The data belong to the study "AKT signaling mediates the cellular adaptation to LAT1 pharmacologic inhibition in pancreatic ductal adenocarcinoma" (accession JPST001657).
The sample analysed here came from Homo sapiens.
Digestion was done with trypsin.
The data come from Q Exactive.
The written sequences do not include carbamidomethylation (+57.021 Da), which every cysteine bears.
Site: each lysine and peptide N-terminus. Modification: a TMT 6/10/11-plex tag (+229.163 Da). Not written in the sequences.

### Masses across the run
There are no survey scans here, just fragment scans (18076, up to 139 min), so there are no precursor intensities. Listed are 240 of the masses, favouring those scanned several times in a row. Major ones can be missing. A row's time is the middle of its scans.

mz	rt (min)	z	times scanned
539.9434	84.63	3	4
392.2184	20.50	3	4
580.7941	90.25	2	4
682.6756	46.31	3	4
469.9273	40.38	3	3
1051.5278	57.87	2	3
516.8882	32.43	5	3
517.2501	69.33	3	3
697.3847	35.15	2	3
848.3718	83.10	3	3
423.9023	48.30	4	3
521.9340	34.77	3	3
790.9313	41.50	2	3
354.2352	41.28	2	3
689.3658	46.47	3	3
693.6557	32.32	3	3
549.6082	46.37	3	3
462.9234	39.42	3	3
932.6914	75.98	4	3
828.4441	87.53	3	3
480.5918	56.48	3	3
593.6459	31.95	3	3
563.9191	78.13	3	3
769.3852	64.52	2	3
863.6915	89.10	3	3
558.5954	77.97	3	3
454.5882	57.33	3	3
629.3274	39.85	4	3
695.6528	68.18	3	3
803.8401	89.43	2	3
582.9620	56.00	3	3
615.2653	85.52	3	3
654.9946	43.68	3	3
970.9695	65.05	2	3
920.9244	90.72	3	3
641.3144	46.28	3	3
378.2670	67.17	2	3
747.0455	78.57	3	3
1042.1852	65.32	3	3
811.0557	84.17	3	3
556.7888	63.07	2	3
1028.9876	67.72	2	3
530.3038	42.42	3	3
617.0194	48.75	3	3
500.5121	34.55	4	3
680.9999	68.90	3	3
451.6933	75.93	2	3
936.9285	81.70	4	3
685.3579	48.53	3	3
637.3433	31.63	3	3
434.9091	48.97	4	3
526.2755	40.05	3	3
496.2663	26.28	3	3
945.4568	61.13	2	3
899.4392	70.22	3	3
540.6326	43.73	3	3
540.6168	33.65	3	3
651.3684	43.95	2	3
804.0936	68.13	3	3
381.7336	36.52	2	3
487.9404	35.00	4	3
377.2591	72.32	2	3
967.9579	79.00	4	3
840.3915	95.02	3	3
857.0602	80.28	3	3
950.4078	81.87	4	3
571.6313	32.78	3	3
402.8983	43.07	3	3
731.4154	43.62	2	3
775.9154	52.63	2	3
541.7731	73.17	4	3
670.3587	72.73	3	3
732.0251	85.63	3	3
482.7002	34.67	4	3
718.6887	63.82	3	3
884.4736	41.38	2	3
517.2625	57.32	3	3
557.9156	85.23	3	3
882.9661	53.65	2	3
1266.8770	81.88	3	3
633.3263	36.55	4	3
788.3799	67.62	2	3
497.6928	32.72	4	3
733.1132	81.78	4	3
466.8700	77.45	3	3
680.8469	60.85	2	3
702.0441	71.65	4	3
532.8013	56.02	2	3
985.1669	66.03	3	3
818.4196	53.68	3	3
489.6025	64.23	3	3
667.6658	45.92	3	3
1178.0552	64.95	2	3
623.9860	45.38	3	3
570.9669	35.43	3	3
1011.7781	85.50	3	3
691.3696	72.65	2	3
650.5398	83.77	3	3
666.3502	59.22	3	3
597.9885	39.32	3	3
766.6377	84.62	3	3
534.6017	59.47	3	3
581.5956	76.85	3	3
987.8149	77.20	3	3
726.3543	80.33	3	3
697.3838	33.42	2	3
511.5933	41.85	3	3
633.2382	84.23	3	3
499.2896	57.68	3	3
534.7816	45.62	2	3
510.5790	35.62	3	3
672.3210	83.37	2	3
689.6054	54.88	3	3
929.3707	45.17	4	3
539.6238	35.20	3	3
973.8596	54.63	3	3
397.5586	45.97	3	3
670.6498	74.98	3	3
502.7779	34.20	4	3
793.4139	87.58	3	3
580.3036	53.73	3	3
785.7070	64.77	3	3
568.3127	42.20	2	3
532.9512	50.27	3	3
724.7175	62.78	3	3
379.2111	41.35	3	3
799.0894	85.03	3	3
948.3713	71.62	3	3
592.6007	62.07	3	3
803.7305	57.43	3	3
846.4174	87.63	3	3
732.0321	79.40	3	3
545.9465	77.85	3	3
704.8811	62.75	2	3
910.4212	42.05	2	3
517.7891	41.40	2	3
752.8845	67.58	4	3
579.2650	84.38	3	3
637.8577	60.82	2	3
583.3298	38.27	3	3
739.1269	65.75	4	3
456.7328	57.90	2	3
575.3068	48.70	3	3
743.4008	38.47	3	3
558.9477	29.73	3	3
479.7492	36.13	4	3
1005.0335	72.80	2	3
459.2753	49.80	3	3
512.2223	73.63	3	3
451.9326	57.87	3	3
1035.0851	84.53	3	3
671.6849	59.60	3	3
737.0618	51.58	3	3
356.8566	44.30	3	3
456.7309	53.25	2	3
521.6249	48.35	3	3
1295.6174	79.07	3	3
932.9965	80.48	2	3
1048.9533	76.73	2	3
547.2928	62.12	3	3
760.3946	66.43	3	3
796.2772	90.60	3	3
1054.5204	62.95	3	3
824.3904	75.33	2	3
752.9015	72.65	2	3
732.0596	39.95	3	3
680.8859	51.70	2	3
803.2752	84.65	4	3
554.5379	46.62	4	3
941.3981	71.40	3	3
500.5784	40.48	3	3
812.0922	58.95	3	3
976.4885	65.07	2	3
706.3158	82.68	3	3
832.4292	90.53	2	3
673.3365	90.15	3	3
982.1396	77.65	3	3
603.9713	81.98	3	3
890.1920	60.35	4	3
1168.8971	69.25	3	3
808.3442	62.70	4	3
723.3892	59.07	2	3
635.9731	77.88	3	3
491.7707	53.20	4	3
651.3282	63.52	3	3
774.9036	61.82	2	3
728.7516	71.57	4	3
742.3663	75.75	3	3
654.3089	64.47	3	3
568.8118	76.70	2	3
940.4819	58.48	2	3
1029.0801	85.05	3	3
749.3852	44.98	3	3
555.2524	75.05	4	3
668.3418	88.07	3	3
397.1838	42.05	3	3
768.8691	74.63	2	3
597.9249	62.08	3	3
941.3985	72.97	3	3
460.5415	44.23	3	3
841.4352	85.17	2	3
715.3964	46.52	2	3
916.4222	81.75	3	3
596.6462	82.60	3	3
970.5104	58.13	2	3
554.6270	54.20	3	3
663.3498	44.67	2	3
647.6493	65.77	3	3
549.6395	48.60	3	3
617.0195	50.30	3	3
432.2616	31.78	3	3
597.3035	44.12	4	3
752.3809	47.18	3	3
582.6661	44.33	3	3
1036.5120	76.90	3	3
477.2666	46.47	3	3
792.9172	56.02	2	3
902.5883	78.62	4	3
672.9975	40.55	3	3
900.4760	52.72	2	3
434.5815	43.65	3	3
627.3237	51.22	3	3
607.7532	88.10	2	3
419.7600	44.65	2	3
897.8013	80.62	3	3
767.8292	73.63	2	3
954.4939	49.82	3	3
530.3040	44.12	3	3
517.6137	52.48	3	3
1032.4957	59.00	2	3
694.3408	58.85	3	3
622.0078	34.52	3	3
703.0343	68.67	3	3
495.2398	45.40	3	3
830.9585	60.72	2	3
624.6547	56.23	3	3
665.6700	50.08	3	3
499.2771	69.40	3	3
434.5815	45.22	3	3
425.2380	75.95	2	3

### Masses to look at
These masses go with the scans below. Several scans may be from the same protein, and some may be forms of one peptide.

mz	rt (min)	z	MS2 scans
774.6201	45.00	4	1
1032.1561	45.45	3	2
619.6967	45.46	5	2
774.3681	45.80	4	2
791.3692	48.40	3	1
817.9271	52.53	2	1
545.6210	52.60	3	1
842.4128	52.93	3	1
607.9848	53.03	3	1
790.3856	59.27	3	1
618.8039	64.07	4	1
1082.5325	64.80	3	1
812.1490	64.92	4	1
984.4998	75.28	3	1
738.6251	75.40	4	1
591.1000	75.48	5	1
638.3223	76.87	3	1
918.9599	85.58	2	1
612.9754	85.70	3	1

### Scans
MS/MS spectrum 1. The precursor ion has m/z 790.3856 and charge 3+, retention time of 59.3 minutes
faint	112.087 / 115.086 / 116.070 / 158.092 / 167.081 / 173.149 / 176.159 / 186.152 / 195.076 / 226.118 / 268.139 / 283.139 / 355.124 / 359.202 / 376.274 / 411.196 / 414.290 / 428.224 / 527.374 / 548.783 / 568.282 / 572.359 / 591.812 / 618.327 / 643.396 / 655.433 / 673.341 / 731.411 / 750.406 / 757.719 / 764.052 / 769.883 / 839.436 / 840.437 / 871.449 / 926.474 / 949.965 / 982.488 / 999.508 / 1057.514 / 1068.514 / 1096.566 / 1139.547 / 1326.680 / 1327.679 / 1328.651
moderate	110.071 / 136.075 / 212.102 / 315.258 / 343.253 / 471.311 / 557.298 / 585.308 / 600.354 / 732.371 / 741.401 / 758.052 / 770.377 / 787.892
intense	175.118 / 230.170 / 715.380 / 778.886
Matched peaks:
y1+: 175.118
y5+: 585.308
y6+: 732.371
y9++: 557.298
b1+: 343.253
b2+: 471.311
b3+: 600.354
b4+: 715.380
b6+: 926.474
y1-NH3+: 158.092
y5-NH3+: 568.282
y7-NH3+: 871.449
y8-NH3+: 999.508
y9-NH3+: 1096.566
y9-NH3++: 548.783
y10-H3PO4++: 591.812
y11-H3PO4++: 673.341
y13-H3PO4++: 778.886
a1+: 315.258
a3+: 572.359
precursor-H3PO4+++: 757.719
internal-PN: 212.102
internal-PQ: 226.118
internal-PNA: 283.139
internal-PNAQ: 411.196
immonium R-NH3: 112.087
immonium Y: 136.075
whole tag: 230.170
precursor-H3PO4+++ isotope: 758.052
Peptide: LQEDPNYS(ph)PQRFPNAQR (probable)
Protein: Large proline-rich protein BAG6 (BAG6, P46379)

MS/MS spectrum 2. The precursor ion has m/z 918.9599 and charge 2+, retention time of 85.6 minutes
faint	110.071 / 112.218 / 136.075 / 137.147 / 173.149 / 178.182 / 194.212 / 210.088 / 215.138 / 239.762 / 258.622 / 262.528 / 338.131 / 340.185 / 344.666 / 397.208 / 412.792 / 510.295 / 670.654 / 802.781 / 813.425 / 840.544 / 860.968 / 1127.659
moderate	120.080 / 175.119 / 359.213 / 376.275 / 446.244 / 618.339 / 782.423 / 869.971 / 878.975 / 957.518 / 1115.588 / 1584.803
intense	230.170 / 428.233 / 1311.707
Matched peaks:
y1+: 175.119
y5+: 618.339
y8+: 957.518
y10+: 1115.588
y12+: 1311.707
b1+: 359.213
b2-H3PO4+: 428.233
b6-H3PO4+: 782.423
precursor-H3PO4++: 869.971
internal-PLE: 340.185
internal-PLEG: 397.208
internal-PLEGL: 510.295
whole tag: 230.170
Peptide: ES(ph)PVSAPLEGLICR (probable)
Protein: Nuclear receptor corepressor 1 (NCOR1, O75376)

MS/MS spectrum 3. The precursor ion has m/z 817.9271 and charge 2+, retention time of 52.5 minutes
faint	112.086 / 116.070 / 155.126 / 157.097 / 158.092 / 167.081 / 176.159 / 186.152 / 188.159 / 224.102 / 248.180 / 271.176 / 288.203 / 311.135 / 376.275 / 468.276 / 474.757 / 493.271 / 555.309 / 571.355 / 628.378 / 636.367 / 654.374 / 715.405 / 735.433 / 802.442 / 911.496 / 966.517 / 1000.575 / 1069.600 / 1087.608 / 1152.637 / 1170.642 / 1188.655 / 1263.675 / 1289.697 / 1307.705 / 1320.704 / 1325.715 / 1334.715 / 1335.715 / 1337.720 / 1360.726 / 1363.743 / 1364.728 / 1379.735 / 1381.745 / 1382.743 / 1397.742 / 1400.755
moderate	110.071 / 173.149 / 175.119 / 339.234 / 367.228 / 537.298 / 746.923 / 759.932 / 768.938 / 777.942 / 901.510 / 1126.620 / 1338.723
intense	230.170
Matched peaks:
y1+: 175.119
y2+: 288.203
y5+: 571.355
y6+: 628.378
y7+: 715.405
y8+: 802.442
y9+: 901.510
y10+: 1000.575
b1+: 367.228
b2+: 468.276
y1-NH3+: 158.092
y2-NH3+: 271.176
y11-H3PO4+: 1069.600
y12-H3PO4+: 1170.642
b3-H3PO4+: 537.298
b4-H3PO4+: 636.367
b5-H3PO4+: 735.433
b8-H3PO4+: 966.517
a1+: 339.234
precursor-H3PO4++: 768.938
immonium H: 110.071
immonium R-NH3: 112.086
whole tag: 230.170
Peptide: HTS(ph)VVSSGPSVLR (secure)
Protein: Nuclear receptor corepressor 1 (NCOR1, O75376)

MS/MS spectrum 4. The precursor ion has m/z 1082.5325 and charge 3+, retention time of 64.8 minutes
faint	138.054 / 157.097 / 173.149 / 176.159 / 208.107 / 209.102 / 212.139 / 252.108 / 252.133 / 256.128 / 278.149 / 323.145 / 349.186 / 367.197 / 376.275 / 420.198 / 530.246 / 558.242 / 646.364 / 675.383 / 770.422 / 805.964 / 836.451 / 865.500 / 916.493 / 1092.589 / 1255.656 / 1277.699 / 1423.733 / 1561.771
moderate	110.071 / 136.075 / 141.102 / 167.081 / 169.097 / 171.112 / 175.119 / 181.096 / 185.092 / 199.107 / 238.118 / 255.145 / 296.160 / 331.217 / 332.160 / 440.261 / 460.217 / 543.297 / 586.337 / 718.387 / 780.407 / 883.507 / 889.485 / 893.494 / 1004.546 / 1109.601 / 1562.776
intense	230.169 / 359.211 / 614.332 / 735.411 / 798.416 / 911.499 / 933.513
Matched peaks:
y1+: 175.119
y4+: 440.261
y7+: 735.411
y8+: 836.451
y9+: 933.513
y10+: 1004.546
y13+: 1255.656
y15+: 1423.733
b1+: 359.211
b3+: 543.297
b4+: 614.332
b6+: 798.416
b7+: 911.499
b9+: 1109.601
b11+: 1277.699
y2-NH3+: 255.145
y7-NH3+: 718.387
y9-NH3+: 916.493
b6-H2O+: 780.407
b7-H2O+: 893.494
a1+: 331.217
a4+: 586.337
a6+: 770.422
a7+: 883.507
internal-AP-CO: 141.102
internal-PS-CO: 157.097
internal-PS-H2O: 167.081
internal-AP: 169.097
internal-PT-CO: 171.112
internal-PT-H2O: 181.096
internal-PS: 185.092
internal-PT: 199.107
internal-HA: 209.102
internal-PSA-H2O: 238.118
internal-GGH: 252.108
internal-PSA: 256.128
internal-PTP-H2O: 278.149
internal-PTP: 296.160
internal-AGGH: 323.145
internal-PAY: 332.160
internal-PTPA: 367.197
internal-PAGGH: 420.198
internal-PAYQ: 460.217
immonium H: 110.071
immonium Y: 136.075
whole tag: 230.169
Peptide: EPSAPSIPTPAYQSS(ph)PAGGHAPTPPTPAPR (favoured); else EPSAPSIPTPAYQS(ph)SPAGGHAPTPPTPAPR (outside chance); else EPSAPSIPTPAY(ph)QSSPAGGHAPTPPTPAPR (outside chance)
The doubt is over which residue is modified.
Protein: Programmed cell death 6-interacting protein (PDCD6IP, Q8WUM4)

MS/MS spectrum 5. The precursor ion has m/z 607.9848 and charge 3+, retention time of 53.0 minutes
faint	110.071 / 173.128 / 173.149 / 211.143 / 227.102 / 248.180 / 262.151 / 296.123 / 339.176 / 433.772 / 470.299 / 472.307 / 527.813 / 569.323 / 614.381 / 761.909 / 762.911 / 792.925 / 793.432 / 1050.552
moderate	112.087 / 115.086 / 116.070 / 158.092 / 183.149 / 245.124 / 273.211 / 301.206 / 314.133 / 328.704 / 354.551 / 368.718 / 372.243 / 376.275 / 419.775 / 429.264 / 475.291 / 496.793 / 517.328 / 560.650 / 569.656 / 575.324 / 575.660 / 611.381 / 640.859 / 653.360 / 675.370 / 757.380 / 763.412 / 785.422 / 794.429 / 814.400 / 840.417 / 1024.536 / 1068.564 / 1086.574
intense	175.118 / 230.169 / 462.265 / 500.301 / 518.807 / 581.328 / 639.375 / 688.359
Matched peaks:
y1+: 175.118
y2+: 262.151
y4+: 462.265
y6+: 688.359
b1+: 301.206
b2+: 372.243
b3+: 429.264
b4+: 500.301
b5++: 328.704
b7++: 433.772
y1-NH3+: 158.092
y2-NH3+: 245.124
y7-H3PO4+: 757.380
y10-H3PO4+: 1068.564
b5-NH3+: 639.375
b6-NH3++: 368.718
b8-H2O++: 475.291
b9-H3PO4++: 518.807
b12-H3PO4++: 675.370
a1+: 273.211
a4+: 472.307
precursor-H3PO4+++: 575.324
internal-PL-CO: 183.149
internal-PL: 211.143
internal-PE: 227.102
internal-PES-H2O: 296.123
internal-PES: 314.133
immonium R-NH3: 112.087
whole tag: 230.169
precursor-H3PO4+++ isotope: 575.660
Peptide: AAGARPLTS(ph)PESLSR (probable); else AAGARPLT(ph)SPESLSR (outside chance)
The doubt is over which residue is modified.
Protein: Large proline-rich protein BAG6 (BAG6, P46379)

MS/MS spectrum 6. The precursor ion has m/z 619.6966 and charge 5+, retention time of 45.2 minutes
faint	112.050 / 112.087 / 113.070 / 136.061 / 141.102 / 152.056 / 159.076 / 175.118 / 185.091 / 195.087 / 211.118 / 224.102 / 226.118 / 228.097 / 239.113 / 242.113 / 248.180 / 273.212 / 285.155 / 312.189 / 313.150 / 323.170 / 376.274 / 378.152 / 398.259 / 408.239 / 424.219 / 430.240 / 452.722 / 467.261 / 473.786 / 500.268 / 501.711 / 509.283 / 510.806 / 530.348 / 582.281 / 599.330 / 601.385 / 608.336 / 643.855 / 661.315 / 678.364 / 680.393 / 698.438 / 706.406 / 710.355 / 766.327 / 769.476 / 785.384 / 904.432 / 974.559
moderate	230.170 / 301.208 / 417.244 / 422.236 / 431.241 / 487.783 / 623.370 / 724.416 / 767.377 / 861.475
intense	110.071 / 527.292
Matched peaks:
y1+: 175.118
y4+: 430.240
y5+: 527.292
y10++: 501.711
b1+: 301.208
b2+: 398.259
b4+: 623.370
b5+: 724.416
b6+: 861.475
b6++: 431.241
b7+: 974.559
b7++: 487.783
b10++: 608.336
b11++: 643.855
y5-H2O+: 509.283
y8-H3PO4+: 710.355
y9-H3PO4+: 767.377
y10-H3PO4+: 904.432
y10-H3PO4++: 452.722
y13-H3PO4++: 582.281
y15-H3PO4++: 661.315
b5-H2O+: 706.406
b6-H2O++: 422.236
b10-H2O++: 599.330
b12-H2O++: 678.364
a1+: 273.212
internal-AS: 159.076
internal-PS: 185.091
internal-HG: 195.087
internal-TH-CO: 211.118
internal-PSG-H2O: 224.102
internal-PQ: 226.118
internal-TH: 239.113
internal-PSG: 242.113
internal-PSGA: 313.150
internal-PPQ: 323.170
internal-PPQT: 424.219
immonium H: 110.071
immonium R-NH3: 112.087
whole tag: 230.170
Peptide: APPQTHLPSGASSGTGSASATHGGGS(ph)PPGTR (secure)
Protein: Large proline-rich protein BAG6 (BAG6, P46379)

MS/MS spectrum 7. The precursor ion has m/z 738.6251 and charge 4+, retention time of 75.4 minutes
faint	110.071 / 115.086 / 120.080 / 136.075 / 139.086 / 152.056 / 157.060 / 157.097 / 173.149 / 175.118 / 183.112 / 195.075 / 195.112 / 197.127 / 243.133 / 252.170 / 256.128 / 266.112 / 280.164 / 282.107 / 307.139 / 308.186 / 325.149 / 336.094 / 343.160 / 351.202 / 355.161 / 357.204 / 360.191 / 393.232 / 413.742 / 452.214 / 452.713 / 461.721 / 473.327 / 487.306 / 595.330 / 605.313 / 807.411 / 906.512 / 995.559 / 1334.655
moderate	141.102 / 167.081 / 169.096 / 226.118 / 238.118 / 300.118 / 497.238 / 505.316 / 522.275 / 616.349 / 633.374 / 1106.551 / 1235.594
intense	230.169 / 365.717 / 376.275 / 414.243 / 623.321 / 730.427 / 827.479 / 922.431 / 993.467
Matched peaks:
y1+: 376.275
y2+: 505.316
y3+: 633.374
y4+: 730.427
y4++: 365.717
y5+: 827.479
y5++: 414.243
y7+: 995.559
b1+: 393.232
b2+: 522.275
b3+: 623.321
b5+: 807.411
b6+: 922.431
b7+: 993.467
b8+: 1106.551
b9+: 1235.594
b10+: 1334.655
y2-H2O+: 487.306
y3-NH3+: 616.349
y3-H2O++: 308.186
y4-NH3++: 357.204
b3-H2O+: 605.313
a3+: 595.330
internal-PA-CO: 141.102
internal-PA: 169.096
internal-PP: 195.112
internal-PQ: 226.118
internal-PAS-H2O: 238.118
internal-IE: 243.133
internal-PAS: 256.128
internal-PSD-H2O: 282.107
internal-PSD: 300.118
internal-S(ph)PA: 336.094
internal-PASS: 343.160
internal-PQE: 355.161
internal-PPQE: 452.214
immonium Y: 136.075
whole tag: 230.169
Peptide: YETPSDAIEVIS(ph)PASSPAPPQEK (uncertain); else YETPSDAIEVISPASS(ph)PAPPQEK (outside chance); else YETPSDAIEVISPAS(ph)SPAPPQEK (outside chance)
The doubt is over which residue is modified.
Protein: Nuclear receptor corepressor 1 (NCOR1, O75376)

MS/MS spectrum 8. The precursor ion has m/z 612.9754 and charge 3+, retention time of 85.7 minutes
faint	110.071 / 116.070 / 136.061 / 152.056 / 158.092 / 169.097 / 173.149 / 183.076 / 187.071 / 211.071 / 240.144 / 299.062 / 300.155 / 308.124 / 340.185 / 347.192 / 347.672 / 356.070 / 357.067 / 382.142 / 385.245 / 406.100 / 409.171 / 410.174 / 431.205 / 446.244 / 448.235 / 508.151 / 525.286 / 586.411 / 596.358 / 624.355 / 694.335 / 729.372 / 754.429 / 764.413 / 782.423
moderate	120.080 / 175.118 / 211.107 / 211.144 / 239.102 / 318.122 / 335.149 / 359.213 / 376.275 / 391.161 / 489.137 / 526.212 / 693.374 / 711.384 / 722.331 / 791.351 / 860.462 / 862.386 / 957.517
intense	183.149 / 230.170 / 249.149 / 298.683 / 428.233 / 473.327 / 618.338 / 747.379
Same neutral mass as scan 2, at another charge and at about the same time. The peaks in common include that scan's b1+, y1+, y5+ and y8+.
Matched peaks:
y1+: 175.118
y2+: 335.149
y3+: 448.235
y5+: 618.338
y6+: 747.379
y7+: 860.462
y8+: 957.517
b1+: 359.213
b2+: 526.212
b4+: 722.331
y1-NH3+: 158.092
y2-NH3+: 318.122
y3-NH3+: 431.205
y6-H2O+: 729.372
b2-H3PO4+: 428.233
b3-H3PO4+: 525.286
b4-H3PO4+: 624.355
b5-H3PO4+: 711.384
b5-H2O+: 791.351
b6-H3PO4+: 782.423
b6-H2O+: 862.386
a4+: 694.335
internal-AP: 169.097
internal-PL-CO: 183.149
internal-EG: 187.071
internal-PL: 211.144
internal-LEG: 300.155
internal-PLE: 340.185
whole tag: 230.170
Peptide: ES(ph)PVSAPLEGLICR (secure)
Protein: Nuclear receptor corepressor 1 (NCOR1, O75376)

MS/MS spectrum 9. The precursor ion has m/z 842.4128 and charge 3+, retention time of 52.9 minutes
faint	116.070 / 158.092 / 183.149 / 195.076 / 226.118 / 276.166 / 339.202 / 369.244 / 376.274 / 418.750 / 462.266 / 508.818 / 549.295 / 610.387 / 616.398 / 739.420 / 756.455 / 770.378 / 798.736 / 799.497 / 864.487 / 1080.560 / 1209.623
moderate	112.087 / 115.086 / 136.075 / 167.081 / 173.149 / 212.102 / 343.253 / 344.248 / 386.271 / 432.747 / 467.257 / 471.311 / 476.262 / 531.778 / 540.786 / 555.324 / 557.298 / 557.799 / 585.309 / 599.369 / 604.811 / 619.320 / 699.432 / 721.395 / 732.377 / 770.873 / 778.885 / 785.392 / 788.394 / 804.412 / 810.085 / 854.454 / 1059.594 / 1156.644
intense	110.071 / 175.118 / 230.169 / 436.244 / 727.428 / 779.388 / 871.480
Relative to scan 1, the neutral mass is about 156.08 Da heavier. Shared peaks include that scan's y1+, y5+, y6+ and y9++. Shifted by that mass: that scan's b4+ to 871.480 (b5+ here).
Matched peaks:
y1+: 175.118
y5+: 585.309
y6+: 732.377
y9++: 557.298
b1+: 386.271
b4+: 756.455
b5+: 871.480
b5++: 436.244
y1-NH3+: 158.092
y13-H3PO4++: 778.885
b3-NH3+: 610.387
b5-NH3+: 854.454
b6-NH3++: 476.262
immonium R-NH3: 112.087
immonium Y: 136.075
whole tag: 230.169
Peptide: RLQEDPNYS(ph)PQRFPNAQR (probable)
Protein: Large proline-rich protein BAG6 (BAG6, P46379)

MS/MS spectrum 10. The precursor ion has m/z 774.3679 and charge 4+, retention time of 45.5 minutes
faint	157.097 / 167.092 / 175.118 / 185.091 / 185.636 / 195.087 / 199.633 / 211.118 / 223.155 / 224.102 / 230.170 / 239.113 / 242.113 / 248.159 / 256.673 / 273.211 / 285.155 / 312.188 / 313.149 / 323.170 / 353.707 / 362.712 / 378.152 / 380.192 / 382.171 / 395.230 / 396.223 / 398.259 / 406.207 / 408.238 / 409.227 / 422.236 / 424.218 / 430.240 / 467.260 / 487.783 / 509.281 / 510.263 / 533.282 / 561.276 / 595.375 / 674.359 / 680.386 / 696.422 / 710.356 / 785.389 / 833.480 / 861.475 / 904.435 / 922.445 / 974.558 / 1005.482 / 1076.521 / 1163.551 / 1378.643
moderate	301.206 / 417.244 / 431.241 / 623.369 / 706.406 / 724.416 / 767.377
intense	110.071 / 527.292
The same neutral mass as scan 6, at another charge and at about the same time. Shared peaks include that scan's b5+, b6+, b6++, b7+, b7++, y1+, y4+ and y5+.
Matched peaks:
y1+: 175.118
y4+: 430.240
y5+: 527.292
b1+: 301.206
b2+: 398.259
b4+: 623.369
b5+: 724.416
b6+: 861.475
b6++: 431.241
b7+: 974.558
b7++: 487.783
y5-H2O+: 509.281
y5-NH3+: 510.263
y8-H3PO4+: 710.356
y9-H3PO4+: 767.377
y10-H3PO4+: 904.435
y11-H3PO4+: 1005.482
y12-H3PO4+: 1076.521
y13-H3PO4+: 1163.551
y16-H3PO4+: 1378.643
b5-H2O+: 706.406
b6-H2O++: 422.236
a1+: 273.211
a4+: 595.375
a5+: 696.422
a6+: 833.480
internal-PS-CO: 157.097
internal-HG-CO: 167.092
internal-PS: 185.091
internal-HG: 195.087
internal-TH-CO: 211.118
internal-PSG-H2O: 224.102
internal-TH: 239.113
internal-PSG: 242.113
internal-PSGA: 313.149
internal-PPQ: 323.170
internal-PPQT: 424.218
internal-PPQTH: 561.276
internal-PPQTHL: 674.359
immonium H: 110.071
whole tag: 230.170
Peptide: APPQTHLPSGASSGTGSASATHGGGS(ph)PPGTR (probable); else APPQTHLPSGASSGTGSASAT(ph)HGGGSPPGTR (outside chance)
The doubt is over which residue is modified.
Protein: Large proline-rich protein BAG6 (BAG6, P46379)

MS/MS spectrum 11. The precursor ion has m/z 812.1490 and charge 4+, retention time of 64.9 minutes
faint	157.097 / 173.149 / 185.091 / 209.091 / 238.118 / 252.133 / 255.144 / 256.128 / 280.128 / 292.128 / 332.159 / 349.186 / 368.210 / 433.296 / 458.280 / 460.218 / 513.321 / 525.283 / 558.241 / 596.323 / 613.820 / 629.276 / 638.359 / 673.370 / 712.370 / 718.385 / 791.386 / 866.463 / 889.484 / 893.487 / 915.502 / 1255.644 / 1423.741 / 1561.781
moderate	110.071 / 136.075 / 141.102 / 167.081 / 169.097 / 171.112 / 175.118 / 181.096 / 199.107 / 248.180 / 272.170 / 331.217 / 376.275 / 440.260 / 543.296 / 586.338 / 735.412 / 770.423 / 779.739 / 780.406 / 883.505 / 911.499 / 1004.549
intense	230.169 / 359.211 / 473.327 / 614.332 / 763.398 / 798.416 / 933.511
Matched peaks:
y1+: 175.118
y2+: 272.170
y4+: 440.260
y6+: 638.359
y7+: 735.412
y7++: 368.210
y9+: 933.511
y10+: 1004.549
y13+: 1255.644
y15+: 1423.741
y15++: 712.370
b1+: 359.211
b3+: 543.296
b4+: 614.332
b6+: 798.416
b7+: 911.499
y2-NH3+: 255.144
y7-NH3+: 718.385
y9-H2O+: 915.502
b3-H2O+: 525.283
b4-H2O+: 596.323
b6-H2O+: 780.406
b7-H2O+: 893.487
a1+: 331.217
a4+: 586.338
a6+: 770.423
a7+: 883.505
internal-AP-CO: 141.102
internal-PS-CO: 157.097
internal-PS-H2O: 167.081
internal-AP: 169.097
internal-PT-CO: 171.112
internal-PT-H2O: 181.096
internal-PS: 185.091
internal-PT: 199.107
internal-PSA-H2O: 238.118
internal-PSA: 256.128
internal-YQ: 292.128
internal-PAY: 332.159
internal-PAYQ: 460.218
immonium H: 110.071
immonium Y: 136.075
whole tag: 230.169
Peptide: EPSAPSIPT(ph)PAYQSSPAGGHAPTPPTPAPR (outside chance); else EPSAPSIPTPAYQSS(ph)PAGGHAPTPPTPAPR (outside chance); else EPSAPSIPTPAY(ph)QSSPAGGHAPTPPTPAPR (outside chance); else EPSAPSIPTPAYQS(ph)SPAGGHAPTPPTPAPR (outside chance)
The doubt is over which residue is modified.
Protein: Programmed cell death 6-interacting protein (PDCD6IP, Q8WUM4)

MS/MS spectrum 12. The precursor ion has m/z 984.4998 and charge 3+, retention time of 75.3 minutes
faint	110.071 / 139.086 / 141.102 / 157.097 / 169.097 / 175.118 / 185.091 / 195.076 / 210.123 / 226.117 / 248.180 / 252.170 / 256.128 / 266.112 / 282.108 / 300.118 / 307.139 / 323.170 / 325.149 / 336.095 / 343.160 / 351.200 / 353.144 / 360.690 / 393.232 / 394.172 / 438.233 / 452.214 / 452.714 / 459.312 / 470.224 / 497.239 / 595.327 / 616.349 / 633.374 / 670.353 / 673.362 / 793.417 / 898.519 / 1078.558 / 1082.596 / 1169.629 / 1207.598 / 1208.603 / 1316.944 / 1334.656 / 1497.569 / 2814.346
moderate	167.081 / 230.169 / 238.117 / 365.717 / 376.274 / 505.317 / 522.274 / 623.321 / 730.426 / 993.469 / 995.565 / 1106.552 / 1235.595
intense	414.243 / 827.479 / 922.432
Matched peaks:
y1+: 376.274
y2+: 505.317
y3+: 633.374
y4+: 730.426
y4++: 365.717
y5+: 827.479
y5++: 414.243
y6+: 898.519
y7+: 995.565
y8+: 1082.596
y9+: 1169.629
b1+: 393.232
b2+: 522.274
b3+: 623.321
b6+: 922.432
b7+: 993.469
b8+: 1106.552
b9+: 1235.595
b10+: 1334.656
y3-NH3+: 616.349
a3+: 595.327
a8+: 1078.558
a9+: 1207.598
internal-PA-CO: 141.102
internal-PS-CO: 157.097
internal-PS-H2O: 167.081
internal-PA: 169.097
internal-PS: 185.091
internal-PQ: 226.117
internal-PAS-H2O: 238.117
internal-PAS: 256.128
internal-PSD-H2O: 282.108
internal-PSD: 300.118
internal-PPQ: 323.170
internal-S(ph)PA: 336.095
internal-PASS: 343.160
internal-PPQE: 452.214
whole tag: 230.169
a9+ isotope: 1208.603
Peptide: YETPSDAIEVIS(ph)PASSPAPPQEK (probable)
Protein: Nuclear receptor corepressor 1 (NCOR1, O75376)

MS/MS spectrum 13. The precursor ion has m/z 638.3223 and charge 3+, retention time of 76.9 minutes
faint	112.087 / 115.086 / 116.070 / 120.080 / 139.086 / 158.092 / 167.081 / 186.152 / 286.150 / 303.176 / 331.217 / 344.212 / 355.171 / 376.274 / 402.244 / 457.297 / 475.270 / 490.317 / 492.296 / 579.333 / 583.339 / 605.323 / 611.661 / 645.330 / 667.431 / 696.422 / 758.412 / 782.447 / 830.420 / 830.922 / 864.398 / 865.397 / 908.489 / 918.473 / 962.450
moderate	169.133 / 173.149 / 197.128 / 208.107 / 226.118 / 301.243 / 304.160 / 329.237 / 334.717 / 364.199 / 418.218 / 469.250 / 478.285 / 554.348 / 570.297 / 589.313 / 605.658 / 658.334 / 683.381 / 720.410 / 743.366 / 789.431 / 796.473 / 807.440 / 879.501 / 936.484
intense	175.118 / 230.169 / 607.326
Matched peaks:
y1+: 175.118
y2+: 303.176
b1+: 331.217
b2+: 478.285
b3+: 607.326
b4+: 720.410
b5+: 807.440
b6+: 936.484
y1-NH3+: 158.092
y2-NH3+: 286.150
y4-H3PO4+: 469.250
y5-H3PO4+: 570.297
y6-H3PO4+: 683.381
y7-H3PO4+: 782.447
y8-H3PO4+: 879.501
b3-H2O+: 589.313
b5-H2O+: 789.431
b6-H2O+: 918.473
a3+: 579.333
a6+: 908.489
precursor-H3PO4+++: 605.658
internal-PV-CO: 169.133
internal-PV: 197.128
immonium R-NH3: 112.087
immonium F: 120.080
whole tag: 230.169
Peptide: TFEISEPVITPS(ph)QR (favoured); else TFEISEPVIT(ph)PSQR (outside chance)
The doubt is over which residue is modified.
Protein: Non-structural maintenance of chromosomes element 4 homolog A (NSMCE4A, Q9NXX6)

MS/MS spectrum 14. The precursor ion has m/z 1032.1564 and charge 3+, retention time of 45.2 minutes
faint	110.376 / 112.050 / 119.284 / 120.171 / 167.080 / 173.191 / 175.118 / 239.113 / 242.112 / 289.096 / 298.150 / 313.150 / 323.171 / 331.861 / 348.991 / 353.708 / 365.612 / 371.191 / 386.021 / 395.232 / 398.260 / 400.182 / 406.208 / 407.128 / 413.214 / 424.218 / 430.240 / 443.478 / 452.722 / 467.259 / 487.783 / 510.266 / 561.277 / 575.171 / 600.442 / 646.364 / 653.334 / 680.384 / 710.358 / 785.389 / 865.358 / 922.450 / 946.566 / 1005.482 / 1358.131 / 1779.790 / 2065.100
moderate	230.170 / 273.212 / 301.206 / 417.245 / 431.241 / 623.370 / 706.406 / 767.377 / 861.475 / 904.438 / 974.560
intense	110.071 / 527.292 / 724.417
The same neutral mass as scan 6, in a different charge state and at about the same time. The peaks in common include scan 6's b5+, b6+, b6++, b7+, b7++, y1+, y4+ and y5+.
Matched peaks:
y1+: 175.118
y4+: 430.240
y5+: 527.292
y9+: 865.358
b1+: 301.206
b2+: 398.260
b4+: 623.370
b5+: 724.417
b6+: 861.475
b6++: 431.241
b7+: 974.560
b7++: 487.783
y4-NH3+: 413.214
y5-NH3+: 510.266
y7-H3PO4+: 653.334
y8-H3PO4+: 710.358
y9-H3PO4+: 767.377
y10-H3PO4+: 904.438
y10-H3PO4++: 452.722
y11-H3PO4+: 1005.482
b5-H2O+: 706.406
a1+: 273.212
a7+: 946.566
internal-TH: 239.113
internal-PSG: 242.112
internal-PSGA: 313.150
internal-PPQ: 323.171
internal-PSGAS: 400.182
internal-PPQT: 424.218
internal-PPQTH: 561.277
immonium H: 110.071
whole tag: 230.170
Peptide: APPQTHLPSGASSGTGSASATHGGGS(ph)PPGTR (probable)
Protein: Large proline-rich protein BAG6 (BAG6, P46379)

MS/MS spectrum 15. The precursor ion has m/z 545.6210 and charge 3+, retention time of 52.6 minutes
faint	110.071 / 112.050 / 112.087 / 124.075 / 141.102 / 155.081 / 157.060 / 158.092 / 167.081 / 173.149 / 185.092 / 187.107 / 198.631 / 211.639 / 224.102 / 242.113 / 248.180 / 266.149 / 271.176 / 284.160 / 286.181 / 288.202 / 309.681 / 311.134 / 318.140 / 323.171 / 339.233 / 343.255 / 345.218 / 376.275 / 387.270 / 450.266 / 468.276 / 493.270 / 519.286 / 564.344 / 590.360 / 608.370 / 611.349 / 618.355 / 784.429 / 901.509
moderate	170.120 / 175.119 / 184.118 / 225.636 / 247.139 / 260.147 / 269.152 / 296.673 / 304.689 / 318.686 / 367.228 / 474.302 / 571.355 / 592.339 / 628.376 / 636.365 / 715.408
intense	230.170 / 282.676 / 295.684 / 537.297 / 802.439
The same neutral mass as scan 3, in a different charge state and at about the same time. Recurring here: scan 3's b2+, y1+, y2+, y5+, y6+, y7+, y8+ and y9+.
Matched peaks:
y1+: 175.119
y2+: 288.202
y3+: 387.270
y4+: 474.302
y5+: 571.355
y5++: 286.181
y6+: 628.376
y7+: 715.408
y8+: 802.439
y9+: 901.509
b1+: 367.228
b1++: 184.118
b2+: 468.276
b3++: 318.140
y1-NH3+: 158.092
y2-NH3+: 271.176
y6-NH3+: 611.349
y8-H2O+: 784.429
b2-H2O+: 450.266
b2-H2O++: 225.636
b3-H3PO4+: 537.297
b3-H3PO4++: 269.152
b4-H3PO4+: 636.365
b4-H3PO4++: 318.686
a1+: 339.233
internal-GP: 155.081
internal-PS-H2O: 167.081
internal-PS: 185.092
internal-VS: 187.107
internal-SGP-H2O: 224.102
internal-SGP: 242.113
internal-PSV-H2O: 266.149
internal-PSV: 284.160
immonium H: 110.071
immonium R-NH3: 112.087
whole tag: 230.170
Peptide: HTS(ph)VVSSGPSVLR (favoured); else HT(ph)SVVSSGPSVLR (outside chance)
The doubt is over which residue is modified.
Protein: Nuclear receptor corepressor 1 (NCOR1, O75376)

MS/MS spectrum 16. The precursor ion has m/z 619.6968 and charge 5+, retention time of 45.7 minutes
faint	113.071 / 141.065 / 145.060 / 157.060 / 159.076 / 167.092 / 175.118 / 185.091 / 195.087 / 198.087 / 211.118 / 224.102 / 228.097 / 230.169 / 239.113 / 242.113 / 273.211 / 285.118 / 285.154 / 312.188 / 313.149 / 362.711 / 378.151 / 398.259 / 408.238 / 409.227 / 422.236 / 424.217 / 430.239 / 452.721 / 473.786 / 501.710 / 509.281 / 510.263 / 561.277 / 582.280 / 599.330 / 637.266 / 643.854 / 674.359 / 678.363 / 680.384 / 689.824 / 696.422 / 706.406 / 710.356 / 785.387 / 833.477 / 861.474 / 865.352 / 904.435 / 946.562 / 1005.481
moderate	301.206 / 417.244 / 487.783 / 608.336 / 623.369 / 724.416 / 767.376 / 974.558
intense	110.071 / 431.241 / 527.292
The same neutral mass as scan 14, at another charge. Shared peaks include scan 14's b6+, b6++, b7+, b7++, y1+, y4+, y5+ and y9+.
Matched peaks:
y1+: 175.118
y4+: 430.239
y5+: 527.292
y9+: 865.352
y10++: 501.710
b1+: 301.206
b2+: 398.259
b4+: 623.369
b5+: 724.416
b6+: 861.474
b6++: 431.241
b7+: 974.558
b7++: 487.783
b10++: 608.336
b11++: 643.854
y5-H2O+: 509.281
y5-NH3+: 510.263
y8-H3PO4+: 710.356
y9-H3PO4+: 767.376
y10-H3PO4+: 904.435
y10-H3PO4++: 452.721
y11-H3PO4+: 1005.481
y13-H3PO4++: 582.280
y16-H3PO4++: 689.824
b5-H2O+: 706.406
b6-H2O++: 422.236
b10-H2O++: 599.330
b12-H2O++: 678.363
a1+: 273.211
a5+: 696.422
a6+: 833.477
a7+: 946.562
internal-AS-H2O: 141.065
internal-SG: 145.060
internal-AS: 159.076
internal-HG-CO: 167.092
internal-PS: 185.091
internal-HG: 195.087
internal-TH-CO: 211.118
internal-PSG-H2O: 224.102
internal-TH: 239.113
internal-PSG: 242.113
internal-PSGA: 313.149
internal-PPQT: 424.217
internal-PPQTH: 561.277
internal-PPQTHL: 674.359
immonium H: 110.071
whole tag: 230.169
Peptide: APPQTHLPSGASSGTGSASATHGGGS(ph)PPGTR (secure)
Protein: Large proline-rich protein BAG6 (BAG6, P46379)

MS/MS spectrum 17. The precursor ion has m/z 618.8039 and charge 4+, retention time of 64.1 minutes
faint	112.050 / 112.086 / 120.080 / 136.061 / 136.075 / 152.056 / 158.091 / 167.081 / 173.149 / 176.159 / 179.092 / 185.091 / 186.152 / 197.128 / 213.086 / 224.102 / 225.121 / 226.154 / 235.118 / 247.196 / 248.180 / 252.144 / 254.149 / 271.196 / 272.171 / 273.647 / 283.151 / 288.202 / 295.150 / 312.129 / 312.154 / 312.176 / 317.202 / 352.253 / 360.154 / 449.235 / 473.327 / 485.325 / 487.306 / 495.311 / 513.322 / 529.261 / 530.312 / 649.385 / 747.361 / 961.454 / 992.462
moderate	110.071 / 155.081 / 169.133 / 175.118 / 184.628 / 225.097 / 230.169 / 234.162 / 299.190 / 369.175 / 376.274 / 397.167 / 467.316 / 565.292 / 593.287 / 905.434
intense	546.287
Matched peaks:
y1+: 175.118
y2+: 312.176
y3+: 449.235
y3++: 225.121
y4+: 546.287
y4++: 273.647
y7+: 905.434
y8+: 992.462
b1+: 397.167
b3+: 593.287
b5+: 747.361
b7+: 961.454
y1-NH3+: 158.091
y2-NH3+: 295.150
y4-NH3+: 529.261
b3-H3PO4+: 495.311
b5-H3PO4+: 649.385
a1+: 369.175
a3+: 565.292
internal-PG: 155.081
internal-SP-H2O: 167.081
internal-PV-CO: 169.133
internal-SP: 185.091
internal-PV: 197.128
internal-DP: 213.086
internal-SH: 225.097
internal-PH: 235.118
internal-VPG: 254.149
internal-SHS: 312.129
internal-VDP: 312.154
internal-PFD: 360.154
immonium H: 110.071
immonium R-NH3: 112.086
immonium F: 120.080
whole tag: 230.169
Peptide: S(ph)PVPGVDPVVSHSPFDPHHR (secure)
Protein: Nuclear receptor corepressor 1 (NCOR1, O75376)

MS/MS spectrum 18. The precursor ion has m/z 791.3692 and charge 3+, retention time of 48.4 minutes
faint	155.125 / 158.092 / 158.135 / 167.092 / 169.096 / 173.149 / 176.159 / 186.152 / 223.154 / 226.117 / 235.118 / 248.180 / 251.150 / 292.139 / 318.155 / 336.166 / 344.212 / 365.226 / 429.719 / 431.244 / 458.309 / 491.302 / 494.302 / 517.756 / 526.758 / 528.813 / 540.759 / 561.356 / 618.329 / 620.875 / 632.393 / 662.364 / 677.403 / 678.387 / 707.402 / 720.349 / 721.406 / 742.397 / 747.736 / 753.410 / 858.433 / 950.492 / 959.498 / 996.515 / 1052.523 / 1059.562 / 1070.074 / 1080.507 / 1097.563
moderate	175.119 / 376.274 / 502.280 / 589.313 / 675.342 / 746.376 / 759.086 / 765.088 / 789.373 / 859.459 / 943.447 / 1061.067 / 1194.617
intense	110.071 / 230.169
Matched peaks:
y1+: 175.119
y7+: 675.342
y8+: 746.376
y9+: 859.459
y10+: 996.515
y11+: 1097.563
y12+: 1194.617
b1+: 344.212
b2+: 431.244
b3+: 502.280
b4+: 589.313
b5+: 720.349
y1-NH3+: 158.092
b6-H3PO4+: 789.373
b8-H3PO4+: 943.447
b9-H3PO4+: 1080.507
b9-H3PO4++: 540.759
internal-HL-CO: 223.154
internal-HP: 235.118
internal-HL: 251.150
internal-PGH: 292.139
internal-HPT-H2O: 318.155
internal-HPT: 336.166
immonium H: 110.071
whole tag: 230.169
Peptide: NSASMS(ph)PGHPTHLAAAASAER (secure)
Protein: Nuclear receptor corepressor 1 (NCOR1, O75376)

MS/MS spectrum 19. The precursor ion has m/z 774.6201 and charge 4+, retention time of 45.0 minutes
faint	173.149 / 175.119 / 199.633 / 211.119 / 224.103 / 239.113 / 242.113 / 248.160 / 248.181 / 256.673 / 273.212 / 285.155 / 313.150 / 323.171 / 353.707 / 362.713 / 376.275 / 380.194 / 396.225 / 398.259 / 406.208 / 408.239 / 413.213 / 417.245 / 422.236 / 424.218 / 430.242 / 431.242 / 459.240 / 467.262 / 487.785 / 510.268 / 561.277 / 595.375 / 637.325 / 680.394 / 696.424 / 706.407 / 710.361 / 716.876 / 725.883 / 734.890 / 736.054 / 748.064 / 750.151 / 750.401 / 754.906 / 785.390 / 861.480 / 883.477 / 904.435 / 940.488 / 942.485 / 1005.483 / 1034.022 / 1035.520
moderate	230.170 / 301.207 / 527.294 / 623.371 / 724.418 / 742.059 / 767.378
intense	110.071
Matched peaks:
y1+: 175.119
y4+: 430.242
y5+: 527.294
b1+: 301.207
b2+: 398.259
b4+: 623.371
b5+: 724.418
b6+: 861.480
b6++: 431.242
b7++: 487.785
y4-NH3+: 413.213
y5-NH3+: 510.268
y8-H3PO4+: 710.361
y9-H3PO4+: 767.378
y10-H3PO4+: 904.435
y11-H3PO4+: 1005.483
b5-H2O+: 706.407
b6-H2O++: 422.236
a1+: 273.212
a4+: 595.375
a5+: 696.424
internal-TH-CO: 211.119
internal-PSG-H2O: 224.103
internal-TH: 239.113
internal-PSG: 242.113
internal-PSGA: 313.150
internal-PPQ: 323.171
internal-PPQT: 424.218
internal-PPQTH: 561.277
immonium H: 110.071
whole tag: 230.170
Peptide: APPQTHLPSGASSGTGSASATHGGGS(ph)PPGTR at M+1 (probable)
Protein: Large proline-rich protein BAG6 (BAG6, P46379)

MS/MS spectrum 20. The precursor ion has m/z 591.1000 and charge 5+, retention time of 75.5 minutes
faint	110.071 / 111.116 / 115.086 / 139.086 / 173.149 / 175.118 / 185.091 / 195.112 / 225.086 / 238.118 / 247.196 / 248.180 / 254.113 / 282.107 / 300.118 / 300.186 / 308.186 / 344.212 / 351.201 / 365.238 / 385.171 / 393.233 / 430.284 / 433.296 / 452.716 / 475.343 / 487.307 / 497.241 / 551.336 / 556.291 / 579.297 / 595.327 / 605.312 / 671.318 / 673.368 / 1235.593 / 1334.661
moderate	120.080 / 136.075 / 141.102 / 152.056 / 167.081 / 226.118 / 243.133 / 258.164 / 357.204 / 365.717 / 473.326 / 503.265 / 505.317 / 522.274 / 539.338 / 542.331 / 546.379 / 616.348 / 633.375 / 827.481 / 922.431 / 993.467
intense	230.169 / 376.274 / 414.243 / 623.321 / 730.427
Matched peaks:
y1+: 376.274
y2+: 505.317
y3+: 633.375
y4+: 730.427
y4++: 365.717
y5+: 827.481
y5++: 414.243
b1+: 393.233
b2+: 522.274
b3+: 623.321
b6+: 922.431
b7+: 993.467
b9+: 1235.593
b10+: 1334.661
y2-H2O+: 487.307
y3-NH3+: 616.348
y3-H2O++: 308.186
y4-NH3++: 357.204
b3-H2O+: 605.312
a1+: 365.238
a3+: 595.327
internal-PS-H2O: 167.081
internal-PS: 185.091
internal-PP: 195.112
internal-PQ: 226.118
internal-IE: 243.133
internal-PSD-H2O: 282.107
internal-PSD: 300.118
immonium Y: 136.075
whole tag: 230.169
Peptide: YETPSDAIEVIS(ph)PASSPAPPQEK (uncertain); else YETPSDAIEVISPASS(ph)PAPPQEK (uncertain); else YETPSDAIEVISPAS(ph)SPAPPQEK (outside chance)
The doubt is over which residue is modified.
Protein: Nuclear receptor corepressor 1 (NCOR1, O75376)

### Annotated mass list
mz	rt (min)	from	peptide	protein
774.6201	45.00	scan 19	APPQTHLPSGASSGTGSASATHGGGS(ph)PPGTR at M+1	BAG6
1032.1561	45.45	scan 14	APPQTHLPSGASSGTGSASATHGGGS(ph)PPGTR	BAG6
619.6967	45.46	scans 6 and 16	APPQTHLPSGASSGTGSASATHGGGS(ph)PPGTR	BAG6
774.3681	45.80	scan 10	APPQTHLPSGASSGTGSASATHGGGS(ph)PPGTR (site uncertain)	BAG6
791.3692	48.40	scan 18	NSASMS(ph)PGHPTHLAAAASAER	NCOR1
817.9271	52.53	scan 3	HTS(ph)VVSSGPSVLR	NCOR1
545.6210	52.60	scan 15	HTS(ph)VVSSGPSVLR (site uncertain)	NCOR1
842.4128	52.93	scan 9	RLQEDPNYS(ph)PQRFPNAQR	BAG6
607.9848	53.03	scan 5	AAGARPLTS(ph)PESLSR (site uncertain)	BAG6
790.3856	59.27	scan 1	LQEDPNYS(ph)PQRFPNAQR	BAG6
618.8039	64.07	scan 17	S(ph)PVPGVDPVVSHSPFDPHHR	NCOR1
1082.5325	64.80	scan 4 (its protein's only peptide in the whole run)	EPSAPSIPTPAYQSS(ph)PAGGHAPTPPTPAPR (site uncertain)	PDCD6IP (rests on one peptide)
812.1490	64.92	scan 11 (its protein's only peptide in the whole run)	EPSAPSIPT(ph)PAYQSSPAGGHAPTPPTPAPR (site uncertain)	PDCD6IP (rests on one peptide)
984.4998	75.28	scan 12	YETPSDAIEVIS(ph)PASSPAPPQEK	NCOR1
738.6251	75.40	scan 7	YETPSDAIEVIS(ph)PASSPAPPQEK (site uncertain)	NCOR1
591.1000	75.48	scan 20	YETPSDAIEVIS(ph)PASSPAPPQEK (site uncertain)	NCOR1
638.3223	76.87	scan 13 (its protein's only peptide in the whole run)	TFEISEPVITPS(ph)QR (site uncertain)	NSMCE4A (rests on one peptide)
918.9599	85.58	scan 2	ES(ph)PVSAPLEGLICR	NCOR1
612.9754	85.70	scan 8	ES(ph)PVSAPLEGLICR	NCOR1

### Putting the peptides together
- Scans 1, 5, 6, 9, 10, 14, 16 and 19: 4 peptides of Large proline-rich protein BAG6 (BAG6, P46379). These scans cover residues 88-118, 1073-1087 and 1109-1126 of its 1132 residues.
- Scans 2, 3, 7, 8, 12, 15, 17, 18 and 20: 5 peptides of Nuclear receptor corepressor 1 (NCOR1, O75376). These scans cover residues 1262-1275, 1448-1460, 1533-1552, 1694-1714 and 1966-1988 of its 2440 residues.